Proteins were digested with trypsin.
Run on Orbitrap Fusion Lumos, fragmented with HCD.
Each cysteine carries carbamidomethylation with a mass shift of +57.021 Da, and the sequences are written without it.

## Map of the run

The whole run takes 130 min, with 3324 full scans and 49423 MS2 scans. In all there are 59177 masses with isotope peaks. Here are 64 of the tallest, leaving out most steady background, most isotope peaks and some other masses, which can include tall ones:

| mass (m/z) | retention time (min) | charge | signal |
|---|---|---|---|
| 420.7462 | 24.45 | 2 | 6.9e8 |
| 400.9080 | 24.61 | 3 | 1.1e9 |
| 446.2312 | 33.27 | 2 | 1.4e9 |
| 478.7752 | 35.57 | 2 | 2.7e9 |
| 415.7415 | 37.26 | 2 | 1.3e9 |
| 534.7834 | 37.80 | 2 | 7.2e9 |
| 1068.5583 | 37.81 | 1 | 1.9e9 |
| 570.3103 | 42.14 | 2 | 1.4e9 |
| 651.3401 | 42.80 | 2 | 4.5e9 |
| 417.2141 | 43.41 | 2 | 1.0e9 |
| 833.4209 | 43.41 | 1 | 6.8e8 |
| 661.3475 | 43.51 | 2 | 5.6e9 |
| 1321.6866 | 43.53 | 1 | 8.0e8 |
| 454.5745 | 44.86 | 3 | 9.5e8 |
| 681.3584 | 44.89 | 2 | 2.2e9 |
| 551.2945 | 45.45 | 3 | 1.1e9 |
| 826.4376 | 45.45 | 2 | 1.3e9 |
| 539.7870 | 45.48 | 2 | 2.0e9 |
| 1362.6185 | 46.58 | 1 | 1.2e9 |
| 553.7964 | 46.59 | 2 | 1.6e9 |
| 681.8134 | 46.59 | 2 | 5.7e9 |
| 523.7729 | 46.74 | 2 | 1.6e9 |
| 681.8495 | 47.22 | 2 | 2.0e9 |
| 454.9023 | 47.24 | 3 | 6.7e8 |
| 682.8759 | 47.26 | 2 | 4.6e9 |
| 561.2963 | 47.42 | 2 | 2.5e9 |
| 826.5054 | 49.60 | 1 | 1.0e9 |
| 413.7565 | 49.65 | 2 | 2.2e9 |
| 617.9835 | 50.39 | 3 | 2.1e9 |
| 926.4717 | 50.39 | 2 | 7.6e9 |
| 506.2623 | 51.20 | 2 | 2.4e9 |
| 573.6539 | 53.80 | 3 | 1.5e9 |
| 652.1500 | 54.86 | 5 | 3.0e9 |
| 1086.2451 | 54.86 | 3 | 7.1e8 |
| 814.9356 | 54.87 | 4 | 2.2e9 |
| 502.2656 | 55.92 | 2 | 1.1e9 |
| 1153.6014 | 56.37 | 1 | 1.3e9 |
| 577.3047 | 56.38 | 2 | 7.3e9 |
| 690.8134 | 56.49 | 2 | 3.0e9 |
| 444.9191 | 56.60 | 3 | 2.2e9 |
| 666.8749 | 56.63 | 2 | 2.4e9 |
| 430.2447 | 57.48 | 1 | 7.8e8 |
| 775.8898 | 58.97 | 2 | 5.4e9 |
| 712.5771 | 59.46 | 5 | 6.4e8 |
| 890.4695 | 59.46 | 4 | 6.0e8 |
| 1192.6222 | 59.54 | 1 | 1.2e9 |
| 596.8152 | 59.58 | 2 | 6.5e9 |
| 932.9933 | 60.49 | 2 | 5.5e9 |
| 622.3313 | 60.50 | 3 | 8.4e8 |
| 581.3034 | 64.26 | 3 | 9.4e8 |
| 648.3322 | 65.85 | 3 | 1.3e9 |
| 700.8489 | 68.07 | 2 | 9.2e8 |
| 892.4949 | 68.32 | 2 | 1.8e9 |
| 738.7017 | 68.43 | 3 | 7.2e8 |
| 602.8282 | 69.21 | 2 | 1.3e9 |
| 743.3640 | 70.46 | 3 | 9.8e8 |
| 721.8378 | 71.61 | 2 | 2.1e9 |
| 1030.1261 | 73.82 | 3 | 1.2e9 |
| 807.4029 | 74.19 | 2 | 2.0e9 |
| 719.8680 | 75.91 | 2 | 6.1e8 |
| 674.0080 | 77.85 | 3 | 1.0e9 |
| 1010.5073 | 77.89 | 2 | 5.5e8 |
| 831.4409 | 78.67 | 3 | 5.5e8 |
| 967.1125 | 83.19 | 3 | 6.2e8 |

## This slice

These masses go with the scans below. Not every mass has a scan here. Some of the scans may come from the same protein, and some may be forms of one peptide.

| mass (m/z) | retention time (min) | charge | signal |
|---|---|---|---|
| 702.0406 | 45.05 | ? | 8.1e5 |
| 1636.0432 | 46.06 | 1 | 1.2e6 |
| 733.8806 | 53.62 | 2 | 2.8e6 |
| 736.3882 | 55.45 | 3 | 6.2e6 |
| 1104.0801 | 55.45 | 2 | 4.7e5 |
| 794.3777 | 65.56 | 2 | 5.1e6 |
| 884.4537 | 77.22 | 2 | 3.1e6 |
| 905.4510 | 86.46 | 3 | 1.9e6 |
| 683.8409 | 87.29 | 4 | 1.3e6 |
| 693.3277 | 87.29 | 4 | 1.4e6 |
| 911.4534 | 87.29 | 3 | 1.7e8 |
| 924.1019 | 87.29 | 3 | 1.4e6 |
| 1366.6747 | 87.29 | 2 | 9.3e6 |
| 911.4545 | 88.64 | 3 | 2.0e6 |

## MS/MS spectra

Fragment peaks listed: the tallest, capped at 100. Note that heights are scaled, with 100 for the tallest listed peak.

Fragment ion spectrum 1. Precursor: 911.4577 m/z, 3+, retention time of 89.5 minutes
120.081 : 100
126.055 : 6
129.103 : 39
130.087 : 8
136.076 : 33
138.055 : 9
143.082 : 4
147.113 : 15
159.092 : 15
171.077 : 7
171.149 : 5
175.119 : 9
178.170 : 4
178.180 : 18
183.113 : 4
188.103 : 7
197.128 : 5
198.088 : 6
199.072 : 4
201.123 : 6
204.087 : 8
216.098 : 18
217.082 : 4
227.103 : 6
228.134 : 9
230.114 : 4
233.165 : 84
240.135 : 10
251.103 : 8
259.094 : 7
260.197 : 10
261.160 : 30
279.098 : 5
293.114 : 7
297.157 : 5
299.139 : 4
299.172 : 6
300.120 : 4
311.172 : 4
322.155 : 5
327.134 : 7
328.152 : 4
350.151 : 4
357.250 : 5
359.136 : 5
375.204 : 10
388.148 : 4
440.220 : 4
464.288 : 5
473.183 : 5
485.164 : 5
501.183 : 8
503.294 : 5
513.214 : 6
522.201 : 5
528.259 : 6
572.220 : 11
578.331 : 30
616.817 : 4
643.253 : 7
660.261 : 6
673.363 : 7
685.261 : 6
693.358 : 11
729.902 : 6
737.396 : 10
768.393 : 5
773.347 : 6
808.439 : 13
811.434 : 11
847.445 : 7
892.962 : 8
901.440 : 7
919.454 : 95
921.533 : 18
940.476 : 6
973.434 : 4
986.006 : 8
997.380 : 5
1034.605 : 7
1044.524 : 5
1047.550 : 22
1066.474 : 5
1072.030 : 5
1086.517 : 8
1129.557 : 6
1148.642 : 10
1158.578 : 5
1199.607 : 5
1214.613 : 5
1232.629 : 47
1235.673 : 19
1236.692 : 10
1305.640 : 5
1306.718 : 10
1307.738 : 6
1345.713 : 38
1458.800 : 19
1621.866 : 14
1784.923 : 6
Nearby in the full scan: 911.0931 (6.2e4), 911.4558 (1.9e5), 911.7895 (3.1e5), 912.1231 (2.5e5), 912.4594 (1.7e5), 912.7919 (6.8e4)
Possible identities:
- FLNTNGDWYYILGQKPEDGGGFLK (high)
Matched peaks:
| m/z | ion |
|---|---|
| 120.081 | immonium F |
| 129.103 | y1-H2O |
| 130.087 | y1-NH3 |
| 136.076 | immonium Y |
| 147.113 | y1 |
| 159.092 | immonium W |
| 188.103 | int(NT-CO) |
| 198.088 | int(NT-H2O) |
| 216.098 | int(NT) |
| 227.103 | int(PE) |
| 228.134 | int(LN) |
| 233.165 | a2 |
| 260.197 | y2 |
| 261.160 | b2 |
| 299.139 | int(YY-CO) |
| 299.172 | int(LGQ) |
| 322.155 | int(WY-CO) |
| 327.134 | int(YY) |
| 350.151 | int(WY) |
| 359.136 | int(GDW) |
| 375.204 | b3 |
| 388.148 | int(TNGD) |
| 440.220 | int(YYI) |
| 464.288 | y4 |
| 513.214 | int(WYY) |
| 522.201 | int(GDWY) |
| 578.331 | y6 |
| 616.817 | y12(2+) |
| 673.363 | y13(2+) |
| 693.358 | y7 |
| 729.902 | y14(2+) |
| 811.434 | y15(2+) |
| 892.962 | y16(2+) |
| 901.440 | y9-H2O |
| 919.454 | y9 |
| 986.006 | y17(2+) |
| 1047.550 | y10 |
| 1072.030 | y19(2+) |
| 1158.578 | y11-NH3 |
| 1214.613 | y12-H2O |
| 1232.629 | y12 |
| 1345.713 | y13 |
| 1458.800 | y14 |
| 1621.866 | y15 |
| 1784.923 | y16 |

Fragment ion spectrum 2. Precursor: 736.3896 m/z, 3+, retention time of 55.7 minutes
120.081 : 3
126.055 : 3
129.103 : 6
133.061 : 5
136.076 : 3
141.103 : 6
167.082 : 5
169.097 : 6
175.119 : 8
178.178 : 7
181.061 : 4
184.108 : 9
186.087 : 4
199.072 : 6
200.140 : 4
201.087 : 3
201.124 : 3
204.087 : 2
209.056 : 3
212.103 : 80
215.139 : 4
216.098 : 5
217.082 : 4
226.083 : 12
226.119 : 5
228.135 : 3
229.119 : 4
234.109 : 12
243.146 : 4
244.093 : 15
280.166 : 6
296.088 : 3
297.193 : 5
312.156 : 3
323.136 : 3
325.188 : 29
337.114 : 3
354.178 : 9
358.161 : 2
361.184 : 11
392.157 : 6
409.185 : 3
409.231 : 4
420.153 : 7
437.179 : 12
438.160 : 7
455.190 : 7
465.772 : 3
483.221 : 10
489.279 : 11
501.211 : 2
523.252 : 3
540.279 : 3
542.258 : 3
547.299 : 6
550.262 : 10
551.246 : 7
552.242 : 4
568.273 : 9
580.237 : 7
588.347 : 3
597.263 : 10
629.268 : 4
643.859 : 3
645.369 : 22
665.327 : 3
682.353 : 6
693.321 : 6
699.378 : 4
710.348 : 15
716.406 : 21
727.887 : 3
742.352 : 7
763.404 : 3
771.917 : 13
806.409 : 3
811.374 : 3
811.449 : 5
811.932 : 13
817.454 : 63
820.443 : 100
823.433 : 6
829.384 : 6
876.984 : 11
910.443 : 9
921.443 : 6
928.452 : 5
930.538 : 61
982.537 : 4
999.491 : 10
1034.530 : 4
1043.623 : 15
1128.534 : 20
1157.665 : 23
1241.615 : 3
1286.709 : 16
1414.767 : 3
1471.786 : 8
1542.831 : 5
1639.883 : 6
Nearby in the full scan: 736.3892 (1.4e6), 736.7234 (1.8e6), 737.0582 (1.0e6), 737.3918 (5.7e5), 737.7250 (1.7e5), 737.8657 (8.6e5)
Possible identities:
- ENPNLPAGQENIITAGVKGER (high)
Matched peaks:
| m/z | ion |
|---|---|
| 141.103 | int(PA-CO) |
| 169.097 | int(PA) |
| 175.119 | y1 |
| 184.108 | int(NP-CO) |
| 186.087 | int(GQ) |
| 200.140 | int(NL-CO) |
| 212.103 | int(NP) |
| 215.139 | int(IT) |
| 216.098 | a2 |
| 226.083 | b2-H2O |
| 226.119 | int(PAG) |
| 228.135 | int(NL) |
| 244.093 | b2 |
| 323.136 | b3-H2O |
| 325.188 | int(PNL) |
| 354.178 | int(PAGQ) |
| 361.184 | y3 |
| 409.231 | y8(2+) |
| 437.179 | b4-H2O |
| 438.160 | b4-NH3 |
| 455.190 | b4 |
| 465.772 | y9(2+) |
| 483.221 | int(PAGQE) |
| 489.279 | y4 |
| 540.279 | a5 |
| 550.262 | b5-H2O |
| 551.246 | b5-NH3 |
| 568.273 | b5 |
| 588.347 | y5 |
| 597.263 | int(PAGQEN) |
| 643.859 | y12(2+) |
| 645.369 | y6 |
| 665.327 | b6 |
| 699.378 | y7-NH3 |
| 716.406 | y7 |
| 727.887 | y14-NH3(2+) |
| 763.404 | y15-NH3(2+) |
| 771.917 | y15(2+) |
| 811.932 | y16-NH3(2+) |
| 817.454 | y8 |
| 820.443 | y16(2+) |
| 876.984 | y17(2+) |
| 921.443 | b9 |
| 930.538 | y9 |
| 982.537 | y19(2+) |
| 1043.623 | y10 |
| 1157.665 | y11 |
| 1286.709 | y12 |
| 1414.767 | y13 |
| 1471.786 | y14 |
| 1542.831 | y15 |
| 1639.883 | y16 |

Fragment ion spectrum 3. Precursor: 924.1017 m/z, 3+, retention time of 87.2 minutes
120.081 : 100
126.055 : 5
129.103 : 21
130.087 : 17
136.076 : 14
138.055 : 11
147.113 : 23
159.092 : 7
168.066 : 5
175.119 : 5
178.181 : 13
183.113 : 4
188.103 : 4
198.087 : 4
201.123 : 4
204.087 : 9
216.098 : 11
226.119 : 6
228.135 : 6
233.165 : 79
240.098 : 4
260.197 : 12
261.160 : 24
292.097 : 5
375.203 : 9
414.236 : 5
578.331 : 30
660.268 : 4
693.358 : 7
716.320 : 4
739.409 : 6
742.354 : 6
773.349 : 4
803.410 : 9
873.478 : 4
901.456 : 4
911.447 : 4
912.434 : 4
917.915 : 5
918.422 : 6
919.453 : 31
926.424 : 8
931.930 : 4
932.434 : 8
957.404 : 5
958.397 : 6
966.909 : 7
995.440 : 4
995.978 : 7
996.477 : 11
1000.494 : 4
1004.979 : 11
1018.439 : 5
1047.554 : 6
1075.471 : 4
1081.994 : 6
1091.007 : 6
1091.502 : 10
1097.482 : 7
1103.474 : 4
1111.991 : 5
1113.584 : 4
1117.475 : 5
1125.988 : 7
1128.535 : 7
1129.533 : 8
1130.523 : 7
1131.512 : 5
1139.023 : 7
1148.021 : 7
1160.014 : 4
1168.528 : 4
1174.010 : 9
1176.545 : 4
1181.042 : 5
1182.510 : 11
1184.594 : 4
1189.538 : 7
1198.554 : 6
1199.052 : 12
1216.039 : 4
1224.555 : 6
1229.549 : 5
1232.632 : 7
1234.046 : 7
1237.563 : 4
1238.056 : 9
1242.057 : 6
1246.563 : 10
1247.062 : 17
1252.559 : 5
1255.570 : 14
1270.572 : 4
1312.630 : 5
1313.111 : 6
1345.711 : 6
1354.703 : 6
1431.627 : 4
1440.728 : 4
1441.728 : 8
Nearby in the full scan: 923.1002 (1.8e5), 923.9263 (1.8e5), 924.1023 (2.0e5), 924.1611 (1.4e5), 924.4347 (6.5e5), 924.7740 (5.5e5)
Against scan 1, this peptide measures about 37.93 Da heavier. The peaks in common include scan 1's y1, y2, y6, y7, y9, y10, y12 and y13. Shifted by that mass, divided by the ion's charge: that scan's y19(2+) to 1091.007.
Possible identities:
- FLNTNGDWYYILGQKPEDGGGFLK with a calcium ion in place of two protons (+37.947 Da); the site is not settled (fairly high)
Matched peaks:
| m/z | ion |
|---|---|
| 120.081 | immonium F |
| 129.103 | y1-H2O |
| 130.087 | y1-NH3 |
| 136.076 | immonium Y |
| 147.113 | y1 |
| 159.092 | immonium W |
| 188.103 | int(NT-CO) |
| 198.087 | int(NT-H2O) |
| 216.098 | int(NT) |
| 228.135 | int(LN) |
| 233.165 | a2 |
| 260.197 | y2 |
| 261.160 | b2 |
| 375.203 | b3 |
| 578.331 | y6 |
| 693.358 | y7 |
| 917.915 | b15-NH3(2+) |
| 918.422 | prec-NH3(3+) |
| 919.453 | y9 |
| 926.424 | b15(2+) |
| 1047.554 | y10 |
| 1081.994 | y19-H2O(2+) |
| 1091.007 | y19(2+) |
| 1091.502 | y19(2+) 13C |
| 1139.023 | y20-H2O(2+) |
| 1148.021 | y20(2+) |
| 1174.010 | b21-NH3(2+) |
| 1182.510 | b21(2+) |
| 1189.538 | y21-H2O(2+) |
| 1198.554 | y21(2+) |
| 1199.052 | y21(2+) 13C |
| 1232.632 | y12 |
| 1246.563 | y22-H2O(2+) |
| 1247.062 | y22-H2O(2+) 13C |
| 1255.570 | y22(2+) |
| 1345.711 | y13 |

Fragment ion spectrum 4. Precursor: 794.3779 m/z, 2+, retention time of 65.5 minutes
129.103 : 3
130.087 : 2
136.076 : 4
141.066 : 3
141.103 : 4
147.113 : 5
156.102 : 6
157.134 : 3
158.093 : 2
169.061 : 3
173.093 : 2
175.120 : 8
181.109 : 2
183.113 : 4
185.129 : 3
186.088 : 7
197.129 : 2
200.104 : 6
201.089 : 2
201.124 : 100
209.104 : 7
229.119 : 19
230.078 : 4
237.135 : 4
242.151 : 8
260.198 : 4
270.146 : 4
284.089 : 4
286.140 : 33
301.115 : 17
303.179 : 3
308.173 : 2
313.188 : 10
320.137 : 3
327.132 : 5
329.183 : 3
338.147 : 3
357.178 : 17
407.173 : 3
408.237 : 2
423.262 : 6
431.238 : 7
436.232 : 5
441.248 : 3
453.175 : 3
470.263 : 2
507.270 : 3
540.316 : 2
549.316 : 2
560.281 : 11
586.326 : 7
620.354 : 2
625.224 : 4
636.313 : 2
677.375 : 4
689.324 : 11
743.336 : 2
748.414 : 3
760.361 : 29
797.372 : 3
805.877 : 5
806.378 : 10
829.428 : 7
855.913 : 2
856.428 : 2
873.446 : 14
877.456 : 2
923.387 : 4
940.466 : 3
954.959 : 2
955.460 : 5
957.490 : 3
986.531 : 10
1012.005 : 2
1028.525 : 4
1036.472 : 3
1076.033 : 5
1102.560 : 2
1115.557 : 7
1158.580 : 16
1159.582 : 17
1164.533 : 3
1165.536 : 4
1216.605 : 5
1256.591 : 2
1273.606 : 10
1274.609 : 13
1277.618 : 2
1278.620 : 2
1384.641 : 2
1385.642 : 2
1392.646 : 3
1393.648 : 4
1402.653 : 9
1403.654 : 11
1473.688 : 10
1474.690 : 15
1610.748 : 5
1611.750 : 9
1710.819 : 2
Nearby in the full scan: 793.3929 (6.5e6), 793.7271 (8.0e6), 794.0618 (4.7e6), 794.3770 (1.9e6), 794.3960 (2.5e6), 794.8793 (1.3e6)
Possible identities:
- ANDATSAQGWYYLK (high)
Matched peaks:
| m/z | ion |
|---|---|
| 129.103 | y1-H2O |
| 130.087 | y1-NH3 |
| 136.076 | immonium Y |
| 147.113 | y1 |
| 158.093 | a2 |
| 169.061 | b2-NH3 |
| 186.088 | b2 |
| 260.198 | y2 |
| 284.089 | b3-NH3 |
| 301.115 | b3 |
| 423.262 | y3 |
| 586.326 | y4 |
| 829.428 | y6 |
| 940.466 | y7-NH3 |
| 957.490 | y7 |
| 1028.525 | y8 |
| 1115.557 | y9 |
| 1216.605 | y10 |
| 1385.642 | y12-NH3 |

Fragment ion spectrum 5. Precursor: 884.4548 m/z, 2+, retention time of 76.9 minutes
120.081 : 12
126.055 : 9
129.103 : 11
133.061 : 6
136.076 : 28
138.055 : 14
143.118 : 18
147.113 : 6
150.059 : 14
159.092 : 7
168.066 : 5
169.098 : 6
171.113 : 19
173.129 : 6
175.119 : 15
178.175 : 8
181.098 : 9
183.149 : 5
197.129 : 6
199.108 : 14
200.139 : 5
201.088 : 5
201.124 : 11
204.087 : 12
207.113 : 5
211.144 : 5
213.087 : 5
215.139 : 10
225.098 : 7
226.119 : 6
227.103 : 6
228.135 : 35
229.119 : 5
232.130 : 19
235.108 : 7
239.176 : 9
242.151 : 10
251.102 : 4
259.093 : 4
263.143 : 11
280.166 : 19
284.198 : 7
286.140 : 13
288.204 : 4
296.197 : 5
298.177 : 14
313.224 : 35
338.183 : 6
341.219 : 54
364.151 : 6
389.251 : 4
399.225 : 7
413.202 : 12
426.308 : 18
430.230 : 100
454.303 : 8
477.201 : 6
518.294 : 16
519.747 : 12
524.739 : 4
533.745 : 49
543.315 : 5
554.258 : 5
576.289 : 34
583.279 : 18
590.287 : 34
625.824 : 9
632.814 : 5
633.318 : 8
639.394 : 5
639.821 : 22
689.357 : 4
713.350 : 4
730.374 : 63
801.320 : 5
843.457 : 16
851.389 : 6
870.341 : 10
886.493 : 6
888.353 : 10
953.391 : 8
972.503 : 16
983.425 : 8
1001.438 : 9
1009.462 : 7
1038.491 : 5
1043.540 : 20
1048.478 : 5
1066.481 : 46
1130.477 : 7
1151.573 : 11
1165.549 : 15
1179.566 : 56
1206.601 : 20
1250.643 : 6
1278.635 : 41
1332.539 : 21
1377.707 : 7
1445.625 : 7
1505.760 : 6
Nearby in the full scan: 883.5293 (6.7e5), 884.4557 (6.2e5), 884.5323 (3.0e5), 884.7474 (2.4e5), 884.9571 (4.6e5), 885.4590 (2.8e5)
Possible identities:
- LPETGTHDSAGLVVAGLM (high)
Matched peaks:
| m/z | ion |
|---|---|
| 150.059 | y1 |
| 183.149 | a2 |
| 211.144 | b2 |
| 228.135 | int(VAG) |
| 242.151 | int(AGL) |
| 263.143 | y2 |
| 341.219 | int(AGLV) |
| 524.739 | b11-H2O(2+) |
| 533.745 | b11(2+) |
| 590.287 | b12(2+) |
| 639.821 | b13(2+) |
| 689.357 | b14(2+) |
| 851.389 | b8 |
| 1009.462 | b10 |
| 1038.491 | a11 |
| 1048.478 | b11-H2O |
| 1066.481 | b11 |
| 1151.573 | a12 |
| 1179.566 | b12 |
| 1250.643 | a13 |
| 1278.635 | b13 |
| 1377.707 | b14 |
| 1505.760 | b16 |

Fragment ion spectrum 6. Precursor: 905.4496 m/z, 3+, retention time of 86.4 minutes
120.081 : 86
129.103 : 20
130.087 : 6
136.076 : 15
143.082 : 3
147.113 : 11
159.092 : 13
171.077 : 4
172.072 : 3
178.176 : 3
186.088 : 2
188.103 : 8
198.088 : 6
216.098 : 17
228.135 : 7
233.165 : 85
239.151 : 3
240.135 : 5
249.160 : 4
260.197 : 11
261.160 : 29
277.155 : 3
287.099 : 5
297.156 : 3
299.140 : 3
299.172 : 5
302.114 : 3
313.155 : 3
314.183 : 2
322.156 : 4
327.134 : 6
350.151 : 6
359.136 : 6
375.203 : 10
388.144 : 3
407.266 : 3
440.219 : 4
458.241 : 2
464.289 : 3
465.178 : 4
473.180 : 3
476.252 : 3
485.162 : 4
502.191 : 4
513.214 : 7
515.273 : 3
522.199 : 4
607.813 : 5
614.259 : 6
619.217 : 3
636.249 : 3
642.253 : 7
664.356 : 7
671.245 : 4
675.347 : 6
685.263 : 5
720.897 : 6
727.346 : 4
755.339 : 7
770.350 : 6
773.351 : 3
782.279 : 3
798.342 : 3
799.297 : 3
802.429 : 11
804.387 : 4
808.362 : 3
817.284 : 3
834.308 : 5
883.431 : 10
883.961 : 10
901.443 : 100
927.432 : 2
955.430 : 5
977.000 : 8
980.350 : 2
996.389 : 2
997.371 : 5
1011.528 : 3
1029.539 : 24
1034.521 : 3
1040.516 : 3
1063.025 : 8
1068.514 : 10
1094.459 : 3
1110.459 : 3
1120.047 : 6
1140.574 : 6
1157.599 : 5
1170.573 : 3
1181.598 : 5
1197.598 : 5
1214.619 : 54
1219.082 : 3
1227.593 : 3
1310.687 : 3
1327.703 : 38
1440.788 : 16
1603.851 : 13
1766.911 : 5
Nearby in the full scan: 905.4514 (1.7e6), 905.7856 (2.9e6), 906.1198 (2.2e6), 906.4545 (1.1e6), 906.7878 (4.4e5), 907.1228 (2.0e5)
Against scan 1, the neutral mass is about 18.02 Da lighter. The peaks in common include scan 1's b2, b3, y1, y2 and y4. Moved by the same mass, divided by the ion's charge: that scan's y7 to 675.347, y9 to 901.443, y10 to 1029.539, y12 to 1214.619, y12(2+) to 607.813.
Possible identities:
- FLNTNGDWYYILGQKPED[Dehydrated]GGGFLK (fairly high)
Matched peaks:
| m/z | ion |
|---|---|
| 120.081 | immonium F |
| 129.103 | y1-H2O |
| 130.087 | y1-NH3 |
| 136.076 | immonium Y |
| 147.113 | y1 |
| 159.092 | immonium W |
| 172.072 | int(NG) |
| 186.088 | int(GQ) |
| 188.103 | int(NT-CO) |
| 198.088 | int(NT-H2O) |
| 216.098 | int(NT) |
| 228.135 | int(LN) |
| 233.165 | a2 |
| 249.160 | int(YI-CO) |
| 260.197 | y2 |
| 261.160 | b2 |
| 277.155 | int(YI) |
| 287.099 | int(NGD) |
| 299.140 | int(YY-CO) |
| 299.172 | int(LGQ) |
| 302.114 | int(DW) |
| 314.183 | int(GQK) |
| 322.156 | int(WY-CO) |
| 327.134 | int(YY) |
| 350.151 | int(WY) |
| 359.136 | int(GDW) |
| 375.203 | b3 |
| 388.144 | int(TNGD) |
| 407.266 | y3 |
| 440.219 | int(YYI) |
| 458.241 | b4-H2O |
| 464.289 | y4 |
| 465.178 | int(DWY) |
| 473.180 | int(NGDW) |
| 476.252 | b4 |
| 513.214 | int(WYY) |
| 515.273 | y10(2+) |
| 522.199 | int(GDWY) |
| 607.813 | y12(2+) |
| 664.356 | y13(2+) |
| 675.347 | y7 |
| 720.897 | y14(2+) |
| 802.429 | y15(2+) |
| 804.387 | y8 |
| 883.431 | y9-H2O |
| 883.961 | y16(2+) |
| 901.443 | y9 |
| 977.000 | y17(2+) |
| 1011.528 | y10-H2O |
| 1029.539 | y10 |
| 1034.521 | y18(2+) |
| 1063.025 | y19(2+) |
| 1094.459 | b9-NH3 |
| 1120.047 | y20(2+) |
| 1140.574 | y11-NH3 |
| 1157.599 | y11 |
| 1170.573 | y21(2+) |
| 1197.598 | y12-NH3 |
| 1214.619 | y12 |
| 1227.593 | y22(2+) |
| 1310.687 | y13-NH3 |
| 1327.703 | y13 |
| 1440.788 | y14 |
| 1603.851 | y15 |
| 1766.911 | y16 |

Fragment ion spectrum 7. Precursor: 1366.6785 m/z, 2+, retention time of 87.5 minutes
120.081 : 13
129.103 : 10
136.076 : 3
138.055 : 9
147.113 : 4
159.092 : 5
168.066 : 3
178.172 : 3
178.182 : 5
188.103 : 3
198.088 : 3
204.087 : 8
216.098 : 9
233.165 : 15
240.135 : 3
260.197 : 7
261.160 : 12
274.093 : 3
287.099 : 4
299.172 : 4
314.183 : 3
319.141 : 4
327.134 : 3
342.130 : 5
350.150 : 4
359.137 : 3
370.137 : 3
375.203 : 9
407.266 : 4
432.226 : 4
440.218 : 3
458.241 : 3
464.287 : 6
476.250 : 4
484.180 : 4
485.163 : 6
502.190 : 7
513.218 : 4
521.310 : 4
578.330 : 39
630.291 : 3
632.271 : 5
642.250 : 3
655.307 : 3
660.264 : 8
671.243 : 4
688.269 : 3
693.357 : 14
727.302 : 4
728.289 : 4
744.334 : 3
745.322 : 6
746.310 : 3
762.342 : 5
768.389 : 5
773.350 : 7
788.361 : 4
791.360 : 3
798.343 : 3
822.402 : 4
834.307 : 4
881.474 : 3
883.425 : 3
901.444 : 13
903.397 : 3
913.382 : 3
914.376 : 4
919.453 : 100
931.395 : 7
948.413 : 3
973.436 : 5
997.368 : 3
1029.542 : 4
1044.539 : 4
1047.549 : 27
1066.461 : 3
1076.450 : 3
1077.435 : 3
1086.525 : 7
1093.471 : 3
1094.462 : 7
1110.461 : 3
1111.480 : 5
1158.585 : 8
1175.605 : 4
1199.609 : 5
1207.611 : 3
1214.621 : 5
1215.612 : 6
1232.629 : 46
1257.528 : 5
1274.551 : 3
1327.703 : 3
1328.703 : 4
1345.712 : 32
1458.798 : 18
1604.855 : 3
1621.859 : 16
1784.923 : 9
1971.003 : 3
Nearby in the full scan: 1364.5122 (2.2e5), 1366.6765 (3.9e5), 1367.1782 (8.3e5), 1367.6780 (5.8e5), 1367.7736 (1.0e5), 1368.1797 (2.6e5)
Same neutral mass as scan 1, at another charge, but 2 min earlier. The peaks in common include scan 1's y7, y9, y10, y12, y13, y14, y15 and y16.
Possible identities:
- FLNTNGDWYYILGQKPEDGGGFLK (high)
Matched peaks:
| m/z | ion |
|---|---|
| 120.081 | immonium F |
| 129.103 | y1-H2O |
| 136.076 | immonium Y |
| 147.113 | y1 |
| 159.092 | immonium W |
| 188.103 | int(NT-CO) |
| 198.088 | int(NT-H2O) |
| 216.098 | int(NT) |
| 233.165 | a2 |
| 260.197 | y2 |
| 261.160 | b2 |
| 287.099 | int(NGD) |
| 299.172 | int(LGQ) |
| 314.183 | int(GQK) |
| 319.141 | int(GGGF) |
| 327.134 | int(YY) |
| 342.130 | int(PED) |
| 350.150 | int(WY) |
| 359.137 | int(GDW) |
| 375.203 | b3 |
| 407.266 | y3 |
| 440.218 | int(YYI) |
| 458.241 | b4-H2O |
| 464.287 | y4 |
| 476.250 | b4 |
| 513.218 | int(WYY) |
| 521.310 | y5 |
| 578.330 | y6 |
| 630.291 | b6-NH3 |
| 693.357 | y7 |
| 744.334 | b7-H2O |
| 745.322 | b7-NH3 |
| 762.342 | b7 |
| 822.402 | y8 |
| 901.444 | y9-H2O |
| 919.453 | y9 |
| 931.395 | b8-NH3 |
| 948.413 | b8 |
| 1029.542 | y10-H2O |
| 1047.549 | y10 |
| 1093.471 | b9-H2O |
| 1094.462 | b9-NH3 |
| 1111.480 | b9 |
| 1158.585 | y11-NH3 |
| 1175.605 | y11 |
| 1214.621 | y12-H2O |
| 1215.612 | y12-NH3 |
| 1232.629 | y12 |
| 1257.528 | b10-NH3 |
| 1274.551 | b10 |
| 1327.703 | y13-H2O |
| 1328.703 | y13-H2O 13C |
| 1345.712 | y13 |
| 1458.798 | y14 |
| 1621.859 | y15 |
| 1784.923 | y16 |
| 1971.003 | y17 |

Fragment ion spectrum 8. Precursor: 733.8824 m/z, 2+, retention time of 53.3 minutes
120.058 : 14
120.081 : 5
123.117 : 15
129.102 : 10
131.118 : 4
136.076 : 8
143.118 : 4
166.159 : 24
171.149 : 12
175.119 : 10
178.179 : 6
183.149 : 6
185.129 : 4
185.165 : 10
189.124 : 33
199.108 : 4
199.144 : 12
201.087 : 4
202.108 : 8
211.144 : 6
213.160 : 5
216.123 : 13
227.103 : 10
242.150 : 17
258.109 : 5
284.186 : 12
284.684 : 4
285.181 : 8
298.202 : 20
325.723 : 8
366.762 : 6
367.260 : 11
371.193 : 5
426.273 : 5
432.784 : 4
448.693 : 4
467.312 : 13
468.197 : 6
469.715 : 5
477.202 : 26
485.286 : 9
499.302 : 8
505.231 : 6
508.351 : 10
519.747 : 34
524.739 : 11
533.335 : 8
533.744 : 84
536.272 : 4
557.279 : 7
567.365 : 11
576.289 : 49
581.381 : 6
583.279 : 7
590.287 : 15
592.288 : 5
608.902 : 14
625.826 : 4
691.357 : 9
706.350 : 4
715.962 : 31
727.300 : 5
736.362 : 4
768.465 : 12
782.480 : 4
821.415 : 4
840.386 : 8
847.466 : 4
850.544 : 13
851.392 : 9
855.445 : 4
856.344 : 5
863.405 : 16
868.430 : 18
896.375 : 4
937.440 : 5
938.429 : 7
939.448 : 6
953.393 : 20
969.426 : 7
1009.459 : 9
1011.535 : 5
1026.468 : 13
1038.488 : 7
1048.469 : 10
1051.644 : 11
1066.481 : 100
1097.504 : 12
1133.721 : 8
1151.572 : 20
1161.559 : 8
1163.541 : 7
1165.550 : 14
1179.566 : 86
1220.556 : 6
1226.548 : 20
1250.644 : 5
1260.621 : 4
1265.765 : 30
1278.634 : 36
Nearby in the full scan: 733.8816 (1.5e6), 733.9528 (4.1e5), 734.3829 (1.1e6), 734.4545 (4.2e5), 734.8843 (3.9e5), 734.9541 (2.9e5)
Compared with scan 5, the neutral mass is about 301.14 Da lighter. Shared peaks include scan 5's b2, b8, b10, b11, b11(2+), b12, b12(2+) and b13.
Possible identities:
- LPETGTHDSAGLVVA (high)
Matched peaks:
| m/z | ion |
|---|---|
| 183.149 | a2 |
| 189.124 | y2 |
| 211.144 | b2 |
| 242.150 | int(AGL) |
| 469.715 | b9(2+) |
| 505.231 | b10(2+) |
| 524.739 | b11-H2O(2+) |
| 533.744 | b11(2+) |
| 590.287 | b12(2+) |
| 736.362 | b7 |
| 851.392 | b8 |
| 938.429 | b9 |
| 1009.459 | b10 |
| 1038.488 | a11 |
| 1048.469 | b11-H2O |
| 1066.481 | b11 |
| 1151.572 | a12 |
| 1161.559 | b12-H2O |
| 1179.566 | b12 |
| 1250.644 | a13 |
| 1260.621 | b13-H2O |
| 1278.634 | b13 |

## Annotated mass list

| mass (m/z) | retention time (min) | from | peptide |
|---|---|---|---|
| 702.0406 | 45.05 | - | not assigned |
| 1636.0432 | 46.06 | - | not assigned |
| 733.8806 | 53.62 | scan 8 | LPETGTHDSAGLVVA |
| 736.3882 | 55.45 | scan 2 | ENPNLPAGQENIITAGVKGER |
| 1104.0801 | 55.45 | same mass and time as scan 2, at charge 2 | ENPNLPAGQENIITAGVKGER |
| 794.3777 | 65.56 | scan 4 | ANDATSAQGWYYLK |
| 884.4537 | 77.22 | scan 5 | LPETGTHDSAGLVVAGLM |
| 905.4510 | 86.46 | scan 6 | FLNTNGDWYYILGQKPED[Dehydrated]GGGFLK |
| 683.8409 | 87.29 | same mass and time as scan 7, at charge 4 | FLNTNGDWYYILGQKPEDGGGFLK |
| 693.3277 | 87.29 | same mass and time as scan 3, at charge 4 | FLNTNGDWYYILGQKPEDGGGFLK, carrying a calcium ion in place of two protons (+37.947 Da) at an undetermined site |
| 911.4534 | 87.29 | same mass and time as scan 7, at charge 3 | FLNTNGDWYYILGQKPEDGGGFLK |
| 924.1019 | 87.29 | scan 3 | FLNTNGDWYYILGQKPEDGGGFLK, carrying a calcium ion in place of two protons (+37.947 Da) at an undetermined site |
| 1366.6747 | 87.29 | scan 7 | FLNTNGDWYYILGQKPEDGGGFLK |
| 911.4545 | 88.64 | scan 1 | FLNTNGDWYYILGQKPEDGGGFLK |